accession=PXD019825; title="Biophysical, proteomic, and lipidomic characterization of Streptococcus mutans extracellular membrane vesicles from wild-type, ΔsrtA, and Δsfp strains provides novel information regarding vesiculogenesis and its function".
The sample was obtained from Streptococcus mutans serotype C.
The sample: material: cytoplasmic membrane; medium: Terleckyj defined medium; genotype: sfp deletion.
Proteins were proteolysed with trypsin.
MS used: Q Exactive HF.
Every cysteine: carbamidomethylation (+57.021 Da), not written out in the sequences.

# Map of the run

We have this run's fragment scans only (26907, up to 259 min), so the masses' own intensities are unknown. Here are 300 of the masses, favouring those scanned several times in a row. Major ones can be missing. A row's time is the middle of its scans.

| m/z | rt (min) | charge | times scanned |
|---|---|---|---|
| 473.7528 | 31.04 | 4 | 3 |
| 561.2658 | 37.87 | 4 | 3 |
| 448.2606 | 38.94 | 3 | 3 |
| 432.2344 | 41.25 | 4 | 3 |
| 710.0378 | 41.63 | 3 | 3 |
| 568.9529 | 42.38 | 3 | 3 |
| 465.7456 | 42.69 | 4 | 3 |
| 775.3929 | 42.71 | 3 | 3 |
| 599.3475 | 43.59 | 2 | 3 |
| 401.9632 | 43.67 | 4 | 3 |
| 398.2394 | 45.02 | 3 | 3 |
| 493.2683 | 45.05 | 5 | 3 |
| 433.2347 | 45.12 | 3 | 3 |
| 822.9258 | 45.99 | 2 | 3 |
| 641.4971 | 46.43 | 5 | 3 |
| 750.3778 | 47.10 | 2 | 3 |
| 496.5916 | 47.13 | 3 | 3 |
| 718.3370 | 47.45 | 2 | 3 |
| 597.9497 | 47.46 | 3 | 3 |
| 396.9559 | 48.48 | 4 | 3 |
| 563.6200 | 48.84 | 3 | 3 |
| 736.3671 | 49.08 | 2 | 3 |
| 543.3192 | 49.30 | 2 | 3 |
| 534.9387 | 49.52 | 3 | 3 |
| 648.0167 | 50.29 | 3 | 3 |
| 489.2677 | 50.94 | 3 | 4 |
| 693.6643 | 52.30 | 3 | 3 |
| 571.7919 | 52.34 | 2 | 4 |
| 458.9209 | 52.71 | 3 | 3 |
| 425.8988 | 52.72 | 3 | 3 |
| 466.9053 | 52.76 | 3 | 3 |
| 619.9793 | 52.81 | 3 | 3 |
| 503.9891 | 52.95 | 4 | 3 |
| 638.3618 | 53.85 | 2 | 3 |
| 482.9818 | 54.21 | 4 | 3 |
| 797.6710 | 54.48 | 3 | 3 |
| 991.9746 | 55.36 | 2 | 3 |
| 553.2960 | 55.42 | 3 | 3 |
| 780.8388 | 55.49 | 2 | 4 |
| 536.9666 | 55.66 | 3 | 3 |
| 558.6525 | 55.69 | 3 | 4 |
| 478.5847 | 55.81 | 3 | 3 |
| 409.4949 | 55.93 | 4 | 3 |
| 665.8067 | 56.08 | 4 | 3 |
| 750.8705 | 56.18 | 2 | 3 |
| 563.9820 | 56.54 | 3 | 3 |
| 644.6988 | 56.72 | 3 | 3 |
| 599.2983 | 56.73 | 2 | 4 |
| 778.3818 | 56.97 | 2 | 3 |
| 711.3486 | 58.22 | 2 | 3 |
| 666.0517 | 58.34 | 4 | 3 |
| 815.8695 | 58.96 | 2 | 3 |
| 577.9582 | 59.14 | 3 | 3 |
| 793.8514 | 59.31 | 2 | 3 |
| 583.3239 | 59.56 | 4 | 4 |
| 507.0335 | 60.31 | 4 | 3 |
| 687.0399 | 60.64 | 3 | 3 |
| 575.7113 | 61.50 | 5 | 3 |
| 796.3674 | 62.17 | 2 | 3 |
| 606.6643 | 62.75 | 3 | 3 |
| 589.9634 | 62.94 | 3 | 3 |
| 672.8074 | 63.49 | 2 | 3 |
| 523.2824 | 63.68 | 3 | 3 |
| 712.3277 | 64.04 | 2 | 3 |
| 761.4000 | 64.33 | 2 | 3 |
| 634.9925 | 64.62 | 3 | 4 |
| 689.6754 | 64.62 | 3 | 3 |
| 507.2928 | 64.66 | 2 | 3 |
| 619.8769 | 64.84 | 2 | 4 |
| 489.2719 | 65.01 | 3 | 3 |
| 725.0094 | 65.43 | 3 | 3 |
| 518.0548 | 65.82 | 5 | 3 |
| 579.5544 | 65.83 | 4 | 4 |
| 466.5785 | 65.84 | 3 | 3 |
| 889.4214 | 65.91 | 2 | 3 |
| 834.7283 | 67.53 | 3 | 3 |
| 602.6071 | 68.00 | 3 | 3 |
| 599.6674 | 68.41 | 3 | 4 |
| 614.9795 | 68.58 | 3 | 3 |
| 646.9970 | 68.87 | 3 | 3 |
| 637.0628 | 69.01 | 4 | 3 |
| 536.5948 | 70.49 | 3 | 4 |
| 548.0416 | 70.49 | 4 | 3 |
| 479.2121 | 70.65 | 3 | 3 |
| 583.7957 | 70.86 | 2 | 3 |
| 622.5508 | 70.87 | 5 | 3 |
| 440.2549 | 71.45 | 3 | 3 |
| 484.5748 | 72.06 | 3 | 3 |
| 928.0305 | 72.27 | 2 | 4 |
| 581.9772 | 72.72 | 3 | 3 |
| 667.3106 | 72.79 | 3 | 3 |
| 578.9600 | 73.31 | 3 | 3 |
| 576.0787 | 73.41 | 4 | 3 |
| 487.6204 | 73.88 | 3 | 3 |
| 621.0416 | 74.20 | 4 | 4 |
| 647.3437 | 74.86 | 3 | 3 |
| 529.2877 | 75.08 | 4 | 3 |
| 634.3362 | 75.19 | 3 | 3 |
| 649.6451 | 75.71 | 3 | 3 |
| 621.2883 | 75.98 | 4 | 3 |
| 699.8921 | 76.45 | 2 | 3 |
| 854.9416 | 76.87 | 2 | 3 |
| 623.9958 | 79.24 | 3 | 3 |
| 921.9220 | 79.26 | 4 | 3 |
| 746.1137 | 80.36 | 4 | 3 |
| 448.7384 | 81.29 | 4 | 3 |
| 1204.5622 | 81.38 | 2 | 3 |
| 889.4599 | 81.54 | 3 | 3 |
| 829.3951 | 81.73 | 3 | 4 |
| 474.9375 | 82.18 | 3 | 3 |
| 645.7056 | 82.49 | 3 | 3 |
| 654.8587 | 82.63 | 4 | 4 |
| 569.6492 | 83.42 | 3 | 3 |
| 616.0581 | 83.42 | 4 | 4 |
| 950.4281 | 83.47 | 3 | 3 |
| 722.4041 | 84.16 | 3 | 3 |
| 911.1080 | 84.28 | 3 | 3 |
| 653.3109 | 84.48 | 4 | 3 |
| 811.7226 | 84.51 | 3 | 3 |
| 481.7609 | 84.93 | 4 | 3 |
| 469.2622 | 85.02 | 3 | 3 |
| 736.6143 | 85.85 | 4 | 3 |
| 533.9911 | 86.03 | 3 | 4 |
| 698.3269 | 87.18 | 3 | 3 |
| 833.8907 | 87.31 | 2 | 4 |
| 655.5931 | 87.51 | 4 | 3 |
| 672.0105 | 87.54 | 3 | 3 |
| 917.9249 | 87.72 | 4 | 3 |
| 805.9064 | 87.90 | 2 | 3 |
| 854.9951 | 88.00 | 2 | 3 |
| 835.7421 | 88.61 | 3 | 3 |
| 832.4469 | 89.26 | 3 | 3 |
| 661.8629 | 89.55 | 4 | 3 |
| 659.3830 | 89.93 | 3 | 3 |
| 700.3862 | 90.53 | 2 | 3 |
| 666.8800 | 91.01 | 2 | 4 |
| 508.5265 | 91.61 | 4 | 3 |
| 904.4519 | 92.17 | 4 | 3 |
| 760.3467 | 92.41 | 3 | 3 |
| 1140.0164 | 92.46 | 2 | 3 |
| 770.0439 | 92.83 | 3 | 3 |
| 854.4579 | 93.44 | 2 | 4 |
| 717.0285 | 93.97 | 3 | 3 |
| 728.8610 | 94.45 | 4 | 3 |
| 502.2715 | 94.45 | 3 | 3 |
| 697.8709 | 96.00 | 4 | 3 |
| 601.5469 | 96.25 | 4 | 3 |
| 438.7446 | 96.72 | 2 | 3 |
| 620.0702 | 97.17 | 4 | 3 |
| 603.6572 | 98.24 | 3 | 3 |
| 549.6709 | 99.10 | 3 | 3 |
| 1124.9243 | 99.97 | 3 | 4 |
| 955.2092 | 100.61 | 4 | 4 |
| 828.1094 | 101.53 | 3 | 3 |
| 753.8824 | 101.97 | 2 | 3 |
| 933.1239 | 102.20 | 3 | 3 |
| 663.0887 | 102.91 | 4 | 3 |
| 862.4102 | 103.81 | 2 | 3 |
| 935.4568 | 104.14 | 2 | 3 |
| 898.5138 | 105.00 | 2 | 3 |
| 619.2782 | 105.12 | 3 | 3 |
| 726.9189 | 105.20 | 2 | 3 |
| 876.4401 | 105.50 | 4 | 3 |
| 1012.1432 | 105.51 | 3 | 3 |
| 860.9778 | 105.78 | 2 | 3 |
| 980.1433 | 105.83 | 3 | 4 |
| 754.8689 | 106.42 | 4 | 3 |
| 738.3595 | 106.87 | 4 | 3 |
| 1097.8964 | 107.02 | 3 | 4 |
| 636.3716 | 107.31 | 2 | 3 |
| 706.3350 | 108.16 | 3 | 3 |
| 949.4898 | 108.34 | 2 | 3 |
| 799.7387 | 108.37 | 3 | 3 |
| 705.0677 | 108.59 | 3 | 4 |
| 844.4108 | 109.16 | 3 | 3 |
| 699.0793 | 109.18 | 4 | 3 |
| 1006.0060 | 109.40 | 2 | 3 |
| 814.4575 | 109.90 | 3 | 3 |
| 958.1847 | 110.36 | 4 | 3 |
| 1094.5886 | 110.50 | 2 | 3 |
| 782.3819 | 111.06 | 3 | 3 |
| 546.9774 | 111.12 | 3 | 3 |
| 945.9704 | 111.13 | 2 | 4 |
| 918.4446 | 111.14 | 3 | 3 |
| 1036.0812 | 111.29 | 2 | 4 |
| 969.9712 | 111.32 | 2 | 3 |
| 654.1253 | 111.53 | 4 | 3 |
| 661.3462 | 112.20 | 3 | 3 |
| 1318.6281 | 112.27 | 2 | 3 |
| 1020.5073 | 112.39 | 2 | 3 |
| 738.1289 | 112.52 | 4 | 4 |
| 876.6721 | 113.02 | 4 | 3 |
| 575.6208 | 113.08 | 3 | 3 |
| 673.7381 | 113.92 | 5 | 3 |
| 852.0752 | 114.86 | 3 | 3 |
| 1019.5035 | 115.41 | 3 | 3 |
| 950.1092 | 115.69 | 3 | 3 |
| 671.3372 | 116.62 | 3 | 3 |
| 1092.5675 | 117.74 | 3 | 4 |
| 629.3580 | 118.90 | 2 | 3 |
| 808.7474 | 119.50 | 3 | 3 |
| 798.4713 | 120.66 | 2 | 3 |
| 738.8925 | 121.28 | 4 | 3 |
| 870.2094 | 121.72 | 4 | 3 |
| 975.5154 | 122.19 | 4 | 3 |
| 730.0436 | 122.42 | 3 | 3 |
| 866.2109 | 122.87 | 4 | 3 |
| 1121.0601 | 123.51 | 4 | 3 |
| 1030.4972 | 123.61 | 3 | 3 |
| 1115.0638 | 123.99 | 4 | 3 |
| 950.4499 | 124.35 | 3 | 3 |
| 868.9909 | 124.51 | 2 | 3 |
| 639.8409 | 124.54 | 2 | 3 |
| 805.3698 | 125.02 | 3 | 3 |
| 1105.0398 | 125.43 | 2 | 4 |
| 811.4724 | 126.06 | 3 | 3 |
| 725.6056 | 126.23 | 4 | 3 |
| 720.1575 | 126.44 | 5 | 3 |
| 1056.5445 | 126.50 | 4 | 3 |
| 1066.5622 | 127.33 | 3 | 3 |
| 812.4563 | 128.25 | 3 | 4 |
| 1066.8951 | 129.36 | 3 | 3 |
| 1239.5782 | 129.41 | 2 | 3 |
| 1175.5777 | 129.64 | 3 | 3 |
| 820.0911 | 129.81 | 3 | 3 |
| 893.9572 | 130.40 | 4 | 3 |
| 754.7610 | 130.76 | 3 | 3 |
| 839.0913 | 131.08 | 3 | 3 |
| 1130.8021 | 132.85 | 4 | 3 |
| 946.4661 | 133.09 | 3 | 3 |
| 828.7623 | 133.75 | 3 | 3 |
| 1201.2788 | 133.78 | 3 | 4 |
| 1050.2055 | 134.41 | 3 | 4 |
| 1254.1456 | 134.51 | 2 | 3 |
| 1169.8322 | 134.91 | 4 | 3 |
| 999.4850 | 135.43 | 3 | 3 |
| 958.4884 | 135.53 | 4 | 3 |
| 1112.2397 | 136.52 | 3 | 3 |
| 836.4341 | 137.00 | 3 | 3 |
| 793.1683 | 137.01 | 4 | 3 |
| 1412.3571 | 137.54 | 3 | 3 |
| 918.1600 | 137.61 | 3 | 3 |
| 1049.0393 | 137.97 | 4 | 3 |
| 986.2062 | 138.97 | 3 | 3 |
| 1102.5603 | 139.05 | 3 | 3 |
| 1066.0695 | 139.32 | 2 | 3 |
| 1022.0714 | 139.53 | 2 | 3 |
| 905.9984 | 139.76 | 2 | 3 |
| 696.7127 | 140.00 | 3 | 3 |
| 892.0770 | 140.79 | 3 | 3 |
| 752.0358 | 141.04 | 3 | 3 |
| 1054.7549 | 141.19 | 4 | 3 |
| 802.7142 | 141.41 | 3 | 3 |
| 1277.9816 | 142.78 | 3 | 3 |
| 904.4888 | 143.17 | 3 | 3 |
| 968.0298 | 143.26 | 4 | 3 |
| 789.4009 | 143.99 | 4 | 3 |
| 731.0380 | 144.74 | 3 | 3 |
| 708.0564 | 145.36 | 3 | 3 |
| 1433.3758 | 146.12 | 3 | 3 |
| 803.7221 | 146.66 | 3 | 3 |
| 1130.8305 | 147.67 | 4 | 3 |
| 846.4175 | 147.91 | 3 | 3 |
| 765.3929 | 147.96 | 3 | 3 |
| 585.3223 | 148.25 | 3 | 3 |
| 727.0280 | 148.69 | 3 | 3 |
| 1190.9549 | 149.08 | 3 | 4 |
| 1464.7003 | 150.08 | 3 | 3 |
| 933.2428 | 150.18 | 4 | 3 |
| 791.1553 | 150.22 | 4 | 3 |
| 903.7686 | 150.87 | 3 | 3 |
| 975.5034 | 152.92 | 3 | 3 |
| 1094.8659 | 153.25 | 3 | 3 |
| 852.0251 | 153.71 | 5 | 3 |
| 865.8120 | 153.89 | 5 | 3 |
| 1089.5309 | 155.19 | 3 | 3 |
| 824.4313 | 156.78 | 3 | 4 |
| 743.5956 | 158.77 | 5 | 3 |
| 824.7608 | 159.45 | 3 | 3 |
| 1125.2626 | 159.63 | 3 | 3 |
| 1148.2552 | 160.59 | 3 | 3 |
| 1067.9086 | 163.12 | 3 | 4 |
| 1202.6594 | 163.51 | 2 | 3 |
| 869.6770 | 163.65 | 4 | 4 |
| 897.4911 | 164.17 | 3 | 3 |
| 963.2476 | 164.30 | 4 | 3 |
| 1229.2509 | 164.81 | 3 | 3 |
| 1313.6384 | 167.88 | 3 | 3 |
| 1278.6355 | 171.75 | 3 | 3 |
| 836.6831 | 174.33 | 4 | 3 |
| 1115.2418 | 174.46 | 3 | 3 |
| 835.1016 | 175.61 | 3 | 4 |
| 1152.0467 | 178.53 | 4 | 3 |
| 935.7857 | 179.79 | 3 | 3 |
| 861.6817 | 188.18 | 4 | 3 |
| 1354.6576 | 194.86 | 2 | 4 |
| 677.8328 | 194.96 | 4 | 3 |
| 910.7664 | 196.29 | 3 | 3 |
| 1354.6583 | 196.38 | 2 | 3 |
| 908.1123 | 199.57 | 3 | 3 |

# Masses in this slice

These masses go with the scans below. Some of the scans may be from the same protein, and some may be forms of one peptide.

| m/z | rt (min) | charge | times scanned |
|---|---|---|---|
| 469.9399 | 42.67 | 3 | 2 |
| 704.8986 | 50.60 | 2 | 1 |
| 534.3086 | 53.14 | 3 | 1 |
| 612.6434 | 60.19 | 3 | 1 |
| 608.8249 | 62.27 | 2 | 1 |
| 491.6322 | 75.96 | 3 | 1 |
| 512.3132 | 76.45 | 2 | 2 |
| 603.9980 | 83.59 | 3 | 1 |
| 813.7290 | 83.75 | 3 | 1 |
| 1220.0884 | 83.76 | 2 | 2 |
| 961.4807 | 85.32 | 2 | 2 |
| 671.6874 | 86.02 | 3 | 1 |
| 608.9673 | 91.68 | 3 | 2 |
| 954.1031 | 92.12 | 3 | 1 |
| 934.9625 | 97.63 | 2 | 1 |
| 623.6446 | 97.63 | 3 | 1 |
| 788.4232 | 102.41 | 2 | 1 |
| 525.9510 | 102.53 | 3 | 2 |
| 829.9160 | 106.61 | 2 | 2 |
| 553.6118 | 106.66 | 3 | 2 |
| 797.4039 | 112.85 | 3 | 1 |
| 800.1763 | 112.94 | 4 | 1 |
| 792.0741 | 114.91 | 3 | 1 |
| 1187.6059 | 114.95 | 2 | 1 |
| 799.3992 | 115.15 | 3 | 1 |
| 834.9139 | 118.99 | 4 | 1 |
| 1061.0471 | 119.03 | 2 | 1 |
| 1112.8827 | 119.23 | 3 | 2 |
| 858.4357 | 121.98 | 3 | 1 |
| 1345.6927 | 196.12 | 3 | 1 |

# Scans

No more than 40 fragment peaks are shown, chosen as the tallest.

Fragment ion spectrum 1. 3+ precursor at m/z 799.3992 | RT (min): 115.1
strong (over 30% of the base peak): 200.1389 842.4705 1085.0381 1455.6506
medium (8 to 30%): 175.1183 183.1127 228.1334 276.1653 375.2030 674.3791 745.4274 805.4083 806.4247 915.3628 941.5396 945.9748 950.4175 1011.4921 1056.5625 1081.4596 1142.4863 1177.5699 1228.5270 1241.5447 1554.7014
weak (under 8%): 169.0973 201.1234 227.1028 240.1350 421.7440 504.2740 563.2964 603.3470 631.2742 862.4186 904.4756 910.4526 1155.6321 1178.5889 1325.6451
Peak annotations: y1 175.12 | y2 276.17 | y4 504.27 | y5 603.35 | y6 674.38 | y7 745.43 | y8 842.47 | y8^2 421.74 | y9 941.54 | y10 1056.56 | y11 1155.63 | y18^2 910.45 | y19^2 945.97 | y20^2 1011.49 | y21^2 1085.04 | b2 228.13 | b3 375.20 | b11 1142.49 | b12 1241.54 | b14 1455.65 | b15 1554.70 | a2 200.14 | int PA 169.10 | int PAA 240.14
Peptide candidates:
1) NIFMAAQSAADVVDVPAAVVETR with a sodium ion in place of a proton (+21.982 Da) (unlocalised) (prob. 0.90)
Protein: DAK2 domain-containing protein (IGS65_006665, A0AAX1K0X4)

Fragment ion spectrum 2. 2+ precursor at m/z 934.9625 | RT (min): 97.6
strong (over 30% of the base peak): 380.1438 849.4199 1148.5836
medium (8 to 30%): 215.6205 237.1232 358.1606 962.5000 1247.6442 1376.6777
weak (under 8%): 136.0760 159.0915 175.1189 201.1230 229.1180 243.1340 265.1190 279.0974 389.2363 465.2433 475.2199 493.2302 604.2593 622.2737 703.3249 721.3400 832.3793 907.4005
Peak annotations: y1 175.12 | y7 849.42 | y8 962.50 | y9 1148.58 | y10 1247.64 | y11 1376.68 | b2 265.12 | b3 380.14 | b4 493.23 | b5 622.27 | b6 721.34 | y7-NH3 832.38 | b4-H2O 475.22 | b5-H2O 604.26 | b6-H2O 703.32 | a2 237.12 | int DL-CO 201.12 | int DL 229.12 | int LE 243.13 | int YD 279.10 | int DLE 358.16 | Imm-Y 136.08 | Imm-W 159.09
Peptide candidates:
1) TYDLEVWIPAQNTYR (prob. 0.99)
Protein: Serine--tRNA ligase (serS, Q8DSB7)

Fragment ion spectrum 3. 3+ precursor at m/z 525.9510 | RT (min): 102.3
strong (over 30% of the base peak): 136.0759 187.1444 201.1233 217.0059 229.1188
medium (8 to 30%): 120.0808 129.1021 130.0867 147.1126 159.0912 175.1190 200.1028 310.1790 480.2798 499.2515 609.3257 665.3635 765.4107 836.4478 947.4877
Peak annotations: y1 147.11 | y2 310.18 | y4 480.28 | y5 609.33 | y7 765.41 | y8 836.45 | b2 229.12 | b5 499.25 | y1-H2O 129.10 | y1-NH3 130.09 | y9-NH3 947.49 | y13-H2O^2 665.36 | a2 201.12 | int AQ 200.10 | Imm-Y 136.08
Peptide candidates:
1) DLAQALQAGVEVAYK (prob. 0.99)
Protein: DAK2 domain-containing protein (IGS65_006665, A0AAX1K0X4)

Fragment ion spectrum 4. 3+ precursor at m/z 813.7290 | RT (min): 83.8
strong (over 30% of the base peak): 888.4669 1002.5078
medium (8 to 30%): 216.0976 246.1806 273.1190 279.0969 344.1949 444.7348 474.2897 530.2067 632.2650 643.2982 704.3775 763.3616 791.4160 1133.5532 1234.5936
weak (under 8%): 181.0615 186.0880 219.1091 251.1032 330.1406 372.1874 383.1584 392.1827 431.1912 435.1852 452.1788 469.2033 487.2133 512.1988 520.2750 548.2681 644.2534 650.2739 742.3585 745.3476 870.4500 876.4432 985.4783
Peak annotations: y2 246.18 | y4 474.29 | y6 704.38 | y7 791.42 | y8 888.47 | y8^2 444.73 | y9 1002.51 | y10 1133.55 | y11 1234.59 | b2 216.10 | b3 273.12 | b4 372.19 | b5 487.21 | b6 650.27 | b7 763.36 | b8 876.44 | y8-H2O 870.45 | y9-NH3 985.48 | b5-H2O 469.20 | b6-H2O 632.27 | b7-H2O 745.35 | a4 344.19 | int QG 186.09 | int DY-CO 251.10 | int DY 279.10 | int SGGQ 330.14 | int DYI 392.18 | int GVDY 435.19 | int PSTED 530.21
Peptide candidates:
1) SQGVDYIISGGQTMNPSTEDIVK (prob. 0.99)
Protein: DAK2 domain-containing protein (IGS65_006665, A0AAX1K0X4)

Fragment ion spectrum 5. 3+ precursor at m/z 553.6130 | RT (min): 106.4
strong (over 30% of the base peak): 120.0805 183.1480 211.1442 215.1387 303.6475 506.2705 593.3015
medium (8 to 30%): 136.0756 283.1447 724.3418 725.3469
Peak annotations: y4 506.27 | y5 593.30 | y6 724.34 | a2 215.14 | int LP-CO 183.15 | int LP 211.14 | Imm-F 120.08 | Imm-Y 136.08
Peptide candidates:
1) ELPIYFTAMSPSFR (prob. 0.60)
Protein: Serine--tRNA ligase (serS, Q8DSB7), if the peptide is right

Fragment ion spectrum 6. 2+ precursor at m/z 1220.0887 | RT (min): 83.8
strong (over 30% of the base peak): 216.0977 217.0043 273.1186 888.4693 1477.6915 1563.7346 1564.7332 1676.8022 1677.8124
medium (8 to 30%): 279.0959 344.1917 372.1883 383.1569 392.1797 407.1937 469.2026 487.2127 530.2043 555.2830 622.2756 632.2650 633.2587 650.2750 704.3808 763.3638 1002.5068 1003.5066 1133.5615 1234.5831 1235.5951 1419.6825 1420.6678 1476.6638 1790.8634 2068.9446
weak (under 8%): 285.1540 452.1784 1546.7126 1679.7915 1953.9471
Same neutral mass as scan 4, in a different charge state and at about the same time. Recurring here: scan 4's b5, b6, b7, y6, y8, y9, y10 and y11.
Peak annotations: y6 704.38 | y8 888.47 | y9 1002.51 | y10 1133.56 | y11 1234.58 | y13 1419.68 | y15 1563.73 | y16 1676.80 | b2 216.10 | b3 273.12 | b4 372.19 | b5 487.21 | b6 650.28 | b7 763.36 | y15-NH3 1546.71 | b5-H2O 469.20 | b6-H2O 632.27 | b6-NH3 633.26 | b14-NH3 1420.67 | a4 344.19 | int DY 279.10 | int QGV 285.15 | int DYI 392.18 | int PSTED 530.20 | y9 M+1 1003.51 | y11 M+1 1235.60 | y15 M+1 1564.73
Peptide candidates:
1) SQGVDYIISGGQTMNPSTEDIVK (prob. 0.99)
Protein: DAK2 domain-containing protein (IGS65_006665, A0AAX1K0X4)

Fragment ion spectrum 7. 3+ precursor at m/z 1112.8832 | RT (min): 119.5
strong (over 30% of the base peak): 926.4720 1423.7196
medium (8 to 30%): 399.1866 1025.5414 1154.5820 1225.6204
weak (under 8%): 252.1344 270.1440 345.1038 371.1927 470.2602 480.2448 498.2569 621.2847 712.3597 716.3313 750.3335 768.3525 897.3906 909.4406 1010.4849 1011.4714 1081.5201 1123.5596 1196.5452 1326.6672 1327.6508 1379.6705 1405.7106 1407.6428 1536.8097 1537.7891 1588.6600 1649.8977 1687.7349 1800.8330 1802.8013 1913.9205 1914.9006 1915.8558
Peak annotations: y5 716.33 | y7 926.47 | y8 1025.54 | y9 1154.58 | y10 1225.62 | y11 1326.67 | y12 1423.72 | y12^2 712.36 | y13 1536.81 | y14 1649.90 | b5 621.28 | b6 768.35 | b7 897.39 | b8 1010.48 | b9 1081.52 | b10 1196.55 | b13 1588.66 | b14 1687.73 | b15 1800.83 | b16 1913.92 | y7-NH3 909.44 | y12-H2O 1405.71 | b6-H2O 750.33 | int PTA-H2O 252.13 | int PTA 270.14 | int DND 345.10 | int PTAE 399.19 | int PTAEV 498.26
Peptide candidates:
1) FKEDTFELADNDYVLIPTAEVPLTNYYR (prob. 0.99)
Protein: Serine--tRNA ligase (serS, Q8DSB7)

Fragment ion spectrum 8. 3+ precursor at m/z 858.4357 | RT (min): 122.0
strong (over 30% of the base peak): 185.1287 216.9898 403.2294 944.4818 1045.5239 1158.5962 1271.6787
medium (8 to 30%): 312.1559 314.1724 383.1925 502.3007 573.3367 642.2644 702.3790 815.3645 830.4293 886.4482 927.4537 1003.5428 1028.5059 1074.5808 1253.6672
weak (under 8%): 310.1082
Peak annotations: y3 403.23 | y4 502.30 | y5 573.34 | y6 702.38 | y7 830.43 | y8 944.48 | y9 1045.52 | y10 1158.60 | y11 1271.68 | b2 185.13 | b3 314.17 | b8 815.36 | y8-NH3 927.45 | y9-NH3 1028.51 | y11-H2O 1253.67 | b4-H2O 383.19
Peptide candidates:
1) IAESEPGMWTSILLTNQEAVLDR (prob. 0.99)
Protein: Prephenate dehydrogenase (IGS65_004185, A0AAX1K4V0)

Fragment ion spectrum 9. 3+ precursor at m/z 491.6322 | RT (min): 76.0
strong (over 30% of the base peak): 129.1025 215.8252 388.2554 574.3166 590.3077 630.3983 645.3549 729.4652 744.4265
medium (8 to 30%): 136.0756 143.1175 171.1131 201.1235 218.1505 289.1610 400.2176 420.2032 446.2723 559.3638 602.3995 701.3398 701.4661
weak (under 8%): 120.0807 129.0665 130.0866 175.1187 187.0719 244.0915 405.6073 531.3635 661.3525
Peak annotations: y2 218.15 | y4 388.26 | y6 574.32 | y7 645.35 | y8 744.43 | b4 446.27 | b5 559.36 | b6 630.40 | b7 729.47 | y1-H2O 129.10 | y1-NH3 130.09 | y2-NH3 201.12 | a5 531.36 | a6 602.40 | a7 701.47 | int AG 129.07 | int GI-CO 143.12 | int GI 171.11 | int GE 187.07 | int GEG 244.09 | Imm-F 120.08
Peptide candidates:
1) KFGIIAVVAGEGLAK (prob. 0.99)
Protein: DAK2 domain-containing protein (IGS65_006665, A0AAX1K0X4)

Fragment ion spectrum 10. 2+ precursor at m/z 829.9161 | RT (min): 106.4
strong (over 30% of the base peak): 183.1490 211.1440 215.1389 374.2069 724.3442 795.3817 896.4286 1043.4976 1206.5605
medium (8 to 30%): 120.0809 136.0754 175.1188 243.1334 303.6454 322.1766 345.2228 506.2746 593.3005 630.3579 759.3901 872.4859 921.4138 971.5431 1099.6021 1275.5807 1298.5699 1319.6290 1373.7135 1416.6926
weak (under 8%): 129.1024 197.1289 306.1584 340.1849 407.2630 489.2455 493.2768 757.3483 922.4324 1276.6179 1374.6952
Peak annotations: y1 175.12 | y4 506.27 | y5 593.30 | y6 724.34 | y7 795.38 | y8 896.43 | y9 1043.50 | y10 1206.56 | y12 1416.69 | b2 243.13 | b3 340.18 | y4-NH3 489.25 | b3-H2O 322.18 | a2 215.14 | int LP-CO 183.15 | int LP 211.14 | int PIY 374.21 | Imm-F 120.08 | Imm-Y 136.08
Peptide candidates:
1) ELPIYFTAMSPSFR (prob. 0.99)
Protein: Serine--tRNA ligase (serS, Q8DSB7)

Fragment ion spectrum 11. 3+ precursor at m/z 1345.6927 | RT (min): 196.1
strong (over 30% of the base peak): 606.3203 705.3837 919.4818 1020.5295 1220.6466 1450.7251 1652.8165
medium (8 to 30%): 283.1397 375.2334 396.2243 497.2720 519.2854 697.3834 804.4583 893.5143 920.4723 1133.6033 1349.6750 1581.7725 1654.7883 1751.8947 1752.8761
Peak annotations: y3 375.23 | y5 519.29 | y6 606.32 | y7 705.38 | y8 804.46 | y9 919.48 | y10 1020.53 | y11 1133.60 | y12 1220.65 | y13 1349.68 | y14 1450.73 | y15 1581.77 | y16 1652.82 | y17 1751.89 | b5 497.27 | b9-H2O 893.51 | int PQG 283.14 | int IPQG 396.22
Peptide candidates:
1) TIPQGLTSLLAFNAANSLEDNLVAMTESLTDVVSGSVTR (prob. 0.90)
Protein: DAK2 domain-containing protein (IGS65_006665, A0AAX1K0X4)

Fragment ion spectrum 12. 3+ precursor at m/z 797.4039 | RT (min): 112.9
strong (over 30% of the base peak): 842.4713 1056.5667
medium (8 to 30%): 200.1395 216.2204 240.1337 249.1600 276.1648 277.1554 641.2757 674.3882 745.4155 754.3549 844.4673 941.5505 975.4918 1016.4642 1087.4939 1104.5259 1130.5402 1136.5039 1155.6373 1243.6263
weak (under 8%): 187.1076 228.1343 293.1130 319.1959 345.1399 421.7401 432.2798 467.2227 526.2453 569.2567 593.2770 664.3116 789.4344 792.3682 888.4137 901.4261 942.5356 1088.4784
Compared with scan 1, the neutral mass is about 5.99 Da lighter. The peaks in common include that scan's y2, y6, y7, y8, y8^2, y9, y10 and y11. Moved by the same mass: that scan's b11 to 1136.50.
Peak annotations: y2 276.16 | y6 674.39 | y7 745.42 | y8 842.47 | y8^2 421.74 | y9 941.55 | y10 1056.57 | y11 1155.64 | b2 228.13 | b5 593.28 | b6 664.31 | b7 792.37 | b11 1136.50 | a2 200.14 | int PAA 240.13 | int SAAD 345.14
Peptide candidates:
1) NIFM[+15.9949]AAQSAADVVDVPAAVVETR (prob. 0.99)
Protein: DAK2 domain-containing protein (IGS65_006665, A0AAX1K0X4)

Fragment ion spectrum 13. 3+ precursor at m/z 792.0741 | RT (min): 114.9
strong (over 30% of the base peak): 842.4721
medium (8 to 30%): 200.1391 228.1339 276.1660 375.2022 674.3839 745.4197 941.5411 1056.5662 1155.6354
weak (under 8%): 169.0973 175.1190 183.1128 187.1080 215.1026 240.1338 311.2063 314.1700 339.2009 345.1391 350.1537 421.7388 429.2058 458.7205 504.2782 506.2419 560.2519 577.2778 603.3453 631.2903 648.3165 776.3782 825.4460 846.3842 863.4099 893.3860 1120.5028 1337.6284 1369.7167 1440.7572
Relative to scan 12, this peptide measures about 15.99 Da lighter. Recurring here: scan 12's y2, y6, y7, y8, y8^2, y9, y10 and y11. Shifted by that mass: scan 12's b5 to 577.28, b6 to 648.32, b7 to 776.38, b11 to 1120.50.
Peak annotations: y1 175.12 | y2 276.17 | y4 504.28 | y5 603.35 | y6 674.38 | y7 745.42 | y8 842.47 | y8^2 421.74 | y9 941.54 | y10 1056.57 | y11 1155.64 | y14 1440.76 | b2 228.13 | b3 375.20 | b4 506.24 | b5 577.28 | b6 648.32 | b7 776.38 | b8 863.41 | b11 1120.50 | y8-NH3 825.45 | b5-NH3 560.25 | b6-NH3 631.29 | b8-NH3 846.38 | a2 200.14 | int PA 169.10 | int DV-CO 187.11 | int DV 215.10 | int PAA 240.13 | int DVV 314.17 | int VPAA 339.20 | int SAAD 345.14 | int FMA 350.15
Peptide candidates:
1) NIFMAAQSAADVVDVPAAVVETR (prob. 0.99)
Protein: DAK2 domain-containing protein (IGS65_006665, A0AAX1K0X4)

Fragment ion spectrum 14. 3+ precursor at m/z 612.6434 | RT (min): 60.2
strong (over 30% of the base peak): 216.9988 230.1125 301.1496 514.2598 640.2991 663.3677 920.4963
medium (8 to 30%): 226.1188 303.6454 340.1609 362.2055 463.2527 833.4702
Peak annotations: y3 362.21 | y4 463.25 | y6 663.37 | y8 833.47 | y9 920.50 | b2 230.11 | b3 301.15 | b6 640.30 | int PQ 226.12 | int PQN 340.16
Peptide candidates:
1) TQAPQNFESGLSLTSQK (prob. 0.99)
Protein: Uncharacterized protein (SMU_794, Q8DUU9)

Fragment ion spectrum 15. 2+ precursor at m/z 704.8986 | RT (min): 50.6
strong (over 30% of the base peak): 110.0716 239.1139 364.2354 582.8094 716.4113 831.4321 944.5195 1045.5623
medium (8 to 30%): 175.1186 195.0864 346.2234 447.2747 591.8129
Peak annotations: y1 175.12 | y8 716.41 | y9 831.43 | y10 944.52 | y11 1045.56 | y12^2 591.81 | b3 364.24 | y12-H2O^2 582.81 | b3-H2O 346.22 | b4-H2O 447.27 | int HT 239.11 | Imm-H 110.07
Peptide candidates:
1) LLHTLN[+0.9840]GSGLAVGR (prob. 0.90)
Protein: Serine--tRNA ligase (serS, Q8DSB7)

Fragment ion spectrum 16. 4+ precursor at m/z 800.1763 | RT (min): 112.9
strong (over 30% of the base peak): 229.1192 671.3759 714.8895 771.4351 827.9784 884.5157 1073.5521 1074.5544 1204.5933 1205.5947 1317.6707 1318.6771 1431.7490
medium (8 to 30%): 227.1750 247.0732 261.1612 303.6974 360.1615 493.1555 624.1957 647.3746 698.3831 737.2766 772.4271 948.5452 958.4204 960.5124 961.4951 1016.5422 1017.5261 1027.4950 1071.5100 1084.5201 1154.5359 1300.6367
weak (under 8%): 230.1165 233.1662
Peak annotations: no ion series assigned
Peptide candidates: no peptide assigned

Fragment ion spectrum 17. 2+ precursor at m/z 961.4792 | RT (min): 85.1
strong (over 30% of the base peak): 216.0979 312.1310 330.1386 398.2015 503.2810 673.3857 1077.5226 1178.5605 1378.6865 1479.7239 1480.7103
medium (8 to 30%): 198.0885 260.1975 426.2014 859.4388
Peak annotations: y2 260.20 | y4 503.28 | y6 673.39 | y8 859.44 | y10 1077.52 | y11 1178.56 | y13 1378.69 | y14 1479.72 | b2 216.10 | b3 330.14 | b2-H2O 198.09 | b3-H2O 312.13 | b4-NH3 426.20
Peptide candidates:
1) QSNITSLTSMGEAVNELK (prob. 0.99)
Protein: Amino acid transporter, amino acid-binding protein (SMU_817, Q8DUS9)

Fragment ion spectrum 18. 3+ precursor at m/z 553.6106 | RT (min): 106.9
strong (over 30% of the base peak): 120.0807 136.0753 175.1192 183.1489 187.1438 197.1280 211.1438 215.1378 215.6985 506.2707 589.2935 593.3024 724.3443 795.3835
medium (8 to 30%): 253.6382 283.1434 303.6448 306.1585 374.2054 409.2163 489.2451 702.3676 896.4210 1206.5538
Same neutral mass as scan 10, at another charge. Recurring here: scan 10's y1, y4, y5, y6, y7, y8 and y10.
Peak annotations: y1 175.12 | y3 409.22 | y4 506.27 | y4^2 253.64 | y5 593.30 | y6 724.34 | y7 795.38 | y8 896.42 | y10 1206.55 | y4-NH3 489.25 | a2 215.14 | int LP-CO 183.15 | int LP 211.14 | int PIY 374.21 | Imm-F 120.08 | Imm-Y 136.08
Peptide candidates:
1) ELPIYFTAMSPSFR (prob. 0.99)
Protein: Serine--tRNA ligase (serS, Q8DSB7)

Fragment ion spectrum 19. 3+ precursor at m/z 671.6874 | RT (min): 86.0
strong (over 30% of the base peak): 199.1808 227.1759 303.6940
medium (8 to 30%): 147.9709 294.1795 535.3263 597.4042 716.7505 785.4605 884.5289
Peak annotations: y2 294.18 | y4 535.33 | y6 785.46 | y7 884.53 | b2 227.18 | a2 199.18
Peptide candidates:
1) ILVSNPDM[+15.9949]DQVLHQLFK (prob. 0.90)
Protein: DAK2 domain-containing protein (IGS65_006665, A0AAX1K0X4)

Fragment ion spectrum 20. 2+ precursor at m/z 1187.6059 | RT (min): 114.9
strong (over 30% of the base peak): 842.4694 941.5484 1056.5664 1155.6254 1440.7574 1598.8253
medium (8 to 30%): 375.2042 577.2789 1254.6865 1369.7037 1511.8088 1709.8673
Same neutral mass as scan 13, in a different charge state and at about the same time. The peaks in common include that scan's b3, b5, y8, y9, y10, y11 and y14.
Peak annotations: y8 842.47 | y9 941.55 | y10 1056.57 | y11 1155.63 | y12 1254.69 | y14 1440.76 | y15 1511.81 | y16 1598.83 | b3 375.20 | b5 577.28 | y17-NH3 1709.87
Peptide candidates:
1) NIFMAAQSAADVVDVPAAVVETR (prob. 0.90)
Protein: DAK2 domain-containing protein (IGS65_006665, A0AAX1K0X4)

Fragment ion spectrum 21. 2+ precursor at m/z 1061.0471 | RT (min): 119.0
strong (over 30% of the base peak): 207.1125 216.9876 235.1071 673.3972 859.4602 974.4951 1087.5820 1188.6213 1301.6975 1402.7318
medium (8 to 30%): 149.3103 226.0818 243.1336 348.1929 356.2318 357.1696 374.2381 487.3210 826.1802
Peak annotations: y3 374.24 | y4 487.32 | y5 673.40 | y7 859.46 | y8 974.50 | y9 1087.58 | y10 1188.62 | y11 1301.70 | y12 1402.73 | b2 235.11 | b3 348.19 | a2 207.11 | int LE 243.13
Peptide candidates:
1) SFLENQTLTLDADWLQVK (prob. 0.99)
Protein: Uncharacterized protein (SMU_794, Q8DUU9)

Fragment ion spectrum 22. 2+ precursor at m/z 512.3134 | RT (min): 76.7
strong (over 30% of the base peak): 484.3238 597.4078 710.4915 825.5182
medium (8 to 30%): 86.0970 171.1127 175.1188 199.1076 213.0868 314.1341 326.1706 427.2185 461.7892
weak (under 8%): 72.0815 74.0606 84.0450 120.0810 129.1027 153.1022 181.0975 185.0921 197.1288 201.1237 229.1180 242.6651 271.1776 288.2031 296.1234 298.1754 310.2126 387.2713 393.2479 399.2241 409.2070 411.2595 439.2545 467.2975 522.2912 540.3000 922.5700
Peak annotations: y1 175.12 | y2 288.20 | y3 387.27 | y4 484.32 | y4^2 242.67 | y5 597.41 | y6 710.49 | y7 825.52 | y8 922.57 | y8^2 461.79 | b2 199.11 | b3 314.13 | b4 427.22 | b5 540.30 | y2-NH3 271.18 | y4-NH3 467.30 | b2-H2O 181.10 | b3-H2O 296.12 | b4-H2O 409.21 | b5-H2O 522.29 | a1 74.06 | a2 171.11 | a4 399.22 | int PD-CO 185.09 | int PV 197.13 | int DL-CO 201.12 | int PD 213.09 | int DL 229.12 | int LPV 310.21 | int PDL 326.17 | int PDLL 439.25 | Imm-V 72.08 | Imm-L/I 86.10
Peptide candidates:
1) TPDLLPVLR (prob. 0.99)
Protein: DAK2 domain-containing protein (IGS65_006665, A0AAX1K0X4)

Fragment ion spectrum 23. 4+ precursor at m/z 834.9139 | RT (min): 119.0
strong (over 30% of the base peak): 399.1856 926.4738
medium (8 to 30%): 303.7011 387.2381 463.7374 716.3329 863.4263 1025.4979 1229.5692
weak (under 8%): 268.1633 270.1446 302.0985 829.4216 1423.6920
Peak annotations: y5 716.33 | y6 829.42 | y7 926.47 | y7^2 463.74 | int PTA 270.14 | int PTAE 399.19
Peptide candidates:
1) FKEDTFELADNDYVLIPTAEVPLTNYYR (prob. 0.60)
Protein: Serine--tRNA ligase (serS, Q8DSB7), if the peptide is right

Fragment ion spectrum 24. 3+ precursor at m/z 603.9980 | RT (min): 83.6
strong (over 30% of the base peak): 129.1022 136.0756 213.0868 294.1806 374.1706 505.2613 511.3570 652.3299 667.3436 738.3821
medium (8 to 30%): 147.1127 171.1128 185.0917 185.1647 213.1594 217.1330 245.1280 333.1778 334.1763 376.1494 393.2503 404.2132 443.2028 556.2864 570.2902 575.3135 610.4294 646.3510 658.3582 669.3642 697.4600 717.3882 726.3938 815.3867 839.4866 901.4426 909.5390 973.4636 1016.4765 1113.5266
Peak annotations: y1 147.11 | y2 294.18 | y4 570.29 | y5 667.34 | y5^2 334.18 | y6 738.38 | y7 901.44 | y8 1016.48 | y9 1113.53 | b5 511.36 | b6 610.43 | b7 697.46 | b9 909.54 | y1-H2O 129.10 | int VA 171.11 | int SP 185.09 | int LV-CO 185.16 | int PD 213.09 | int LV 213.16 | int PF-CO 217.13 | int PF 245.13 | int PFE 374.17 | int PDY 376.15 | Imm-Y 136.08
Peptide candidates:
1) KLVVAVSPDYAPFEFK (prob. 0.99)
Protein: Amino acid transporter, amino acid-binding protein (SMU_817, Q8DUS9)
Likely co-fragmented peptide: AAYHLLGLGTYFTAGEK, charge 3, m/z 604.65; its peaks: y3 333.18 | y4 404.21 | b4 443.20 | y5 505.26 | b5 556.29 | y6 652.33 | b7 726.39 | y7 815.39 | y9 973.46

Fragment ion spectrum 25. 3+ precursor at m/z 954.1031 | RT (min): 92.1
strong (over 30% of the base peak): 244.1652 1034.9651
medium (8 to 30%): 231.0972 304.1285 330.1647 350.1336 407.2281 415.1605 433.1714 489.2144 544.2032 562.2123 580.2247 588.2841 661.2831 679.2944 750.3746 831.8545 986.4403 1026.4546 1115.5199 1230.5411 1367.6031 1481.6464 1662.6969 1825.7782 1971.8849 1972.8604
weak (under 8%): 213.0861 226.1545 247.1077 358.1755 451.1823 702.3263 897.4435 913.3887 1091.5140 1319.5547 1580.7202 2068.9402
Peak annotations: y2 244.17 | y3 407.23 | y7 750.37 | y8 897.44 | y10 1115.52 | y11 1230.54 | y12 1367.60 | y13 1481.65 | y14 1580.72 | y17 1971.88 | y17^2 986.44 | y18 2068.94 | y18^2 1034.97 | y19^2 1091.51 | b3 350.13 | b4 451.18 | b5 580.22 | b6 679.29 | y2-H2O 226.15 | y18-NH3^2 1026.45 | b4-H2O 433.17 | b5-H2O 562.21 | b6-H2O 661.28 | int TE-H2O 213.09 | int TE 231.10 | int TEV 330.16 | int PPY 358.18 | int PPYM 489.21 | int PPYMV 588.28 | int PPYMVN 702.33
Peptide candidates:
1) EGYTEVIPPYMVNHDSMFGTGQYPK (prob. 0.99)
Protein: Serine--tRNA ligase (serS, Q8DSB7)

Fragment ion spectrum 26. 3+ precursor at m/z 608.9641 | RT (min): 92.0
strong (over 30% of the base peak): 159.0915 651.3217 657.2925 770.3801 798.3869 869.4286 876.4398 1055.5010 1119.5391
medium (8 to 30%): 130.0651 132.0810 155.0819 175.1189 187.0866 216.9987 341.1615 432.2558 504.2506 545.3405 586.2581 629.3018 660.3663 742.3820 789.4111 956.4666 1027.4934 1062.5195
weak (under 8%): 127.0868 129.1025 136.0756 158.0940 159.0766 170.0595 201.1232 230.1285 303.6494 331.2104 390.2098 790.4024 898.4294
Peak annotations: y1 175.12 | y3 390.21 | y4 504.25 | y5 651.32 | y6 798.39 | y7 869.43 | y8 1055.50 | b5 586.26 | b6 657.29 | b7 770.38 | b8 956.47 | b9 1027.49 | y1-NH3 158.09 | a6 629.30 | a7 742.38 | Imm-W 159.09
Peptide candidates:
1) ARDENAIWAFFNQSR (prob. 0.99)
Protein: Prephenate dehydrogenase (IGS65_004185, A0AAX1K4V0)

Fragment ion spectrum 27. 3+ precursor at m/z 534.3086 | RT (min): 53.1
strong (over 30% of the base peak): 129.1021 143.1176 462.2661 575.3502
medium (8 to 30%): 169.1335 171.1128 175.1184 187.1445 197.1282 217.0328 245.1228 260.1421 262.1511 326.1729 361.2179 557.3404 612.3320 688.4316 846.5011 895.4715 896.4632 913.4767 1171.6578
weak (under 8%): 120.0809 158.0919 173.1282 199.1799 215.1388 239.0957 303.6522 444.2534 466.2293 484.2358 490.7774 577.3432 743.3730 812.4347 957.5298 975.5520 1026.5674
Peak annotations: y1 175.12 | y2 262.15 | y3 361.22 | y4 462.27 | y5 575.35 | y6 688.43 | y8 846.50 | y9 975.55 | y11 1171.66 | b2 171.11 | b8 812.43 | b9 913.48 | b10 1026.57 | y1-NH3 158.09 | y2-NH3 245.12 | y4-H2O 444.25 | y5-H2O 557.34 | y9-H2O 957.53 | b9-H2O 895.47 | b9-NH3 896.46 | b12-NH3^2 612.33 | a2 143.12 | int PV-CO 169.13 | int TI-CO 187.14 | int PV 197.13 | int TI 215.14 | int MK 260.14 | int PVE 326.17 | int PVEGT 484.24
Peptide candidates:
1) AVMKPVEGTILTVSR (prob. 0.99)
Protein: DAK2 domain-containing protein (IGS65_006665, A0AAX1K0X4)

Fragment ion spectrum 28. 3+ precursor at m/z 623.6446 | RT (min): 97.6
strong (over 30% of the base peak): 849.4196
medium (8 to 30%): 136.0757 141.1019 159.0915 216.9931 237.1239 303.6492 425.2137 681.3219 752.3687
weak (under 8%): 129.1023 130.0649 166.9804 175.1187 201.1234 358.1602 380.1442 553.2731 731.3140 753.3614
The same neutral mass as scan 2, at another charge and at about the same time. Shared peaks include that scan's b3, y1 and y7.
Peak annotations: y1 175.12 | y4 553.27 | y6 752.37 | y7 849.42 | y7^2 425.21 | b3 380.14 | a2 237.12 | int DLE 358.16 | Imm-Y 136.08 | Imm-W 159.09
Peptide candidates:
1) TYDLEVWIPAQNTYR (prob. 0.90)
Protein: Serine--tRNA ligase (serS, Q8DSB7)

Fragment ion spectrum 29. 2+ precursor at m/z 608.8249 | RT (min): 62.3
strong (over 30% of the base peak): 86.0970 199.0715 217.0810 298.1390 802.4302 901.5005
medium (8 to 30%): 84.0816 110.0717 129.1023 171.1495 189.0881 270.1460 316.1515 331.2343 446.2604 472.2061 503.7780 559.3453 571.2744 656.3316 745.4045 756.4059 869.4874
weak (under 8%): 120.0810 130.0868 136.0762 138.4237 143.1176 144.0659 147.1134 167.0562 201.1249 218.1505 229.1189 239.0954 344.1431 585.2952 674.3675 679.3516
Peak annotations: y1 147.11 | y2 218.15 | y3 331.23 | y4 446.26 | y5 559.35 | y6 674.37 | y7 745.40 | y8 802.43 | y9 901.50 | b2 217.08 | b3 316.15 | y1-H2O 129.10 | y1-NH3 130.09 | y2-NH3 201.12 | b2-H2O 199.07 | b3-H2O 298.14 | a2 189.09 | int DI 229.12 | int DID 344.14 | Imm-K-NH3 84.08 | Imm-L/I 86.10
Peptide candidates:
1) DTVVGADIDLAK (prob. 0.99)
Protein: Amino acid transporter, amino acid-binding protein (SMU_817, Q8DUS9)

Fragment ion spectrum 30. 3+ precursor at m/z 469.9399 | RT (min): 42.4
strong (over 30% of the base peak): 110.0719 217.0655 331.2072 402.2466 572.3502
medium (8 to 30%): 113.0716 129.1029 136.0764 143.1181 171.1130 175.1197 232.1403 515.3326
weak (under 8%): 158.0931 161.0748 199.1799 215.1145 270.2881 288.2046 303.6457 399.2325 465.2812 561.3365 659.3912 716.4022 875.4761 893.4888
Peak annotations: y1 175.12 | y2 232.14 | y3 331.21 | y4 402.25 | y5 515.33 | y6 572.35 | y7 659.39 | y8 716.40 | b4 465.28 | b9 893.49 | y1-NH3 158.09 | y2-NH3 215.11 | b9-H2O 875.48 | a2 199.18 | int GL-CO 143.12 | int GL 171.11 | Imm-H 110.07
Peptide candidates:
1) LLHTLNGSGLAVGR (prob. 0.99)
Protein: Serine--tRNA ligase (serS, Q8DSB7)

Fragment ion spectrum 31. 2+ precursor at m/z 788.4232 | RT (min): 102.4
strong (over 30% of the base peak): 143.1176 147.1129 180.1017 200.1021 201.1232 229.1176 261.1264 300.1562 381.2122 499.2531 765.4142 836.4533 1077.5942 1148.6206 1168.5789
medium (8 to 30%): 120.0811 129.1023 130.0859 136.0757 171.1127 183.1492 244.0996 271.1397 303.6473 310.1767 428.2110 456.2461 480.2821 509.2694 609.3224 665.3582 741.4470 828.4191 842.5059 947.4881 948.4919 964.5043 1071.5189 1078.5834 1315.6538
The same neutral mass as scan 3, in a different charge state and at about the same time. Shared peaks include scan 3's b2, b5, y1, y2, y4, y5, y7 and y8.
Peak annotations: y1 147.11 | y2 310.18 | y3 381.21 | y4 480.28 | y5 609.32 | y7 765.41 | y8 836.45 | y9 964.50 | y10 1077.59 | y11 1148.62 | b2 229.12 | b3 300.16 | b4 428.21 | b5 499.25 | y1-H2O 129.10 | y1-NH3 130.09 | y9-NH3 947.49 | y13-H2O^2 665.36 | a2 201.12 | int VA-CO 143.12 | int VA 171.11 | int AQ 200.10 | int AQA 271.14 | Imm-Y 136.08 | y9-NH3 M+1 948.49
Peptide candidates:
1) DLAQALQAGVEVAYK (prob. 0.99)
Protein: DAK2 domain-containing protein (IGS65_006665, A0AAX1K0X4)

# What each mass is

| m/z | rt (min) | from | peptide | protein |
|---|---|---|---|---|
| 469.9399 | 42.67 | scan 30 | LLHTLNGSGLAVGR | serS |
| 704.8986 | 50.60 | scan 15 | LLHTLN[+0.9840]GSGLAVGR | serS |
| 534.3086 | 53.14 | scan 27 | AVMKPVEGTILTVSR | DAK2 domain-containing protein (A0AAX1K0X4) |
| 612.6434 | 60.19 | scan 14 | TQAPQNFESGLSLTSQK | Uncharacterized protein (Q8DUU9) |
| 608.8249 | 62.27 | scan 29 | DTVVGADIDLAK | Amino acid transporter, amino acid-binding protein (Q8DUS9) |
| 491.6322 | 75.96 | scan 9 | KFGIIAVVAGEGLAK | DAK2 domain-containing protein (A0AAX1K0X4) |
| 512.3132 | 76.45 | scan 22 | TPDLLPVLR | DAK2 domain-containing protein (A0AAX1K0X4) |
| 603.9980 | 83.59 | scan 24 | KLVVAVSPDYAPFEFK | Amino acid transporter, amino acid-binding protein (Q8DUS9) |
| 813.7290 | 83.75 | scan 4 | SQGVDYIISGGQTMNPSTEDIVK | DAK2 domain-containing protein (A0AAX1K0X4) |
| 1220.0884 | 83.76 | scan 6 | SQGVDYIISGGQTMNPSTEDIVK | DAK2 domain-containing protein (A0AAX1K0X4) |
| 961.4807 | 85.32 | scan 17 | QSNITSLTSMGEAVNELK | Amino acid transporter, amino acid-binding protein (Q8DUS9) |
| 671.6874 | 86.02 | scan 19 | ILVSNPDM[+15.9949]DQVLHQLFK | DAK2 domain-containing protein (A0AAX1K0X4) |
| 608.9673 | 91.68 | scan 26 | ARDENAIWAFFNQSR | Prephenate dehydrogenase (A0AAX1K4V0) |
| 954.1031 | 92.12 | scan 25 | EGYTEVIPPYMVNHDSMFGTGQYPK | serS |
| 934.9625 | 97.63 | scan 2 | TYDLEVWIPAQNTYR | serS |
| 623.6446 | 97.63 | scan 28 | TYDLEVWIPAQNTYR | serS |
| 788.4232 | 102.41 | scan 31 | DLAQALQAGVEVAYK | DAK2 domain-containing protein (A0AAX1K0X4) |
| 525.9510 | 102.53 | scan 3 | DLAQALQAGVEVAYK | DAK2 domain-containing protein (A0AAX1K0X4) |
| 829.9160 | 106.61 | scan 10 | ELPIYFTAMSPSFR | serS |
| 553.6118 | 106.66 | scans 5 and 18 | ELPIYFTAMSPSFR | serS |
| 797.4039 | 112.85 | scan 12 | NIFM[+15.9949]AAQSAADVVDVPAAVVETR | DAK2 domain-containing protein (A0AAX1K0X4) |
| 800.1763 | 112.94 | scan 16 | unknown | - |
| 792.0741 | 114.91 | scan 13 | NIFMAAQSAADVVDVPAAVVETR | DAK2 domain-containing protein (A0AAX1K0X4) |
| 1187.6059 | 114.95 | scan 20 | NIFMAAQSAADVVDVPAAVVETR | DAK2 domain-containing protein (A0AAX1K0X4) |
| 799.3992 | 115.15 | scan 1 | NIFMAAQSAADVVDVPAAVVETR + a sodium ion in place of a proton (+21.982 Da) (site open) | DAK2 domain-containing protein (A0AAX1K0X4) |
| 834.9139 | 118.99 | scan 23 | FKEDTFELADNDYVLIPTAEVPLTNYYR (uncertain) | serS, if the peptide is right |
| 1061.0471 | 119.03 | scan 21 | SFLENQTLTLDADWLQVK | Uncharacterized protein (Q8DUU9) |
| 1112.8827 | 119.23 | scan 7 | FKEDTFELADNDYVLIPTAEVPLTNYYR | serS |
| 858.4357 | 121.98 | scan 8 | IAESEPGMWTSILLTNQEAVLDR | Prephenate dehydrogenase (A0AAX1K4V0) |
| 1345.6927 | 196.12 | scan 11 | TIPQGLTSLLAFNAANSLEDNLVAMTESLTDVVSGSVTR | DAK2 domain-containing protein (A0AAX1K0X4) |

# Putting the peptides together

- Scans 1, 3, 4, 6, 9, 11, 12, 13, 19, 20, 22, 27 and 31: 8 peptides of DAK2 domain-containing protein (IGS65_006665, A0AAX1K0X4). These scans cover residues 107-136, 170-178, 339-353, 357-379, 397-458 and 483-499 of its 555 residues.
- Scans 2, 7, 10, 15, 18, 25, 28 and 30: 5 peptides of Serine--tRNA ligase (serS, Q8DSB7). These scans cover residues 188-240, 248-261, 333-347 and 377-390 of its 426 residues. Scans 5 and 23 may belong here too.
- Scans 8 and 26: 2 peptides of Prephenate dehydrogenase (IGS65_004185, A0AAX1K4V0). These scans cover residues 227-249 and 266-280 of its 368 residues.
- Scans 14 and 21: 2 peptides of Uncharacterized protein (SMU_794, Q8DUU9). These scans cover residues 10-26 and 106-123 of its 125 residues.
- Scans 17, 24 and 29: 3 peptides of Amino acid transporter, amino acid-binding protein (SMU_817, Q8DUS9). These scans cover residues 39-54, 61-72 and 171-188 of its 271 residues.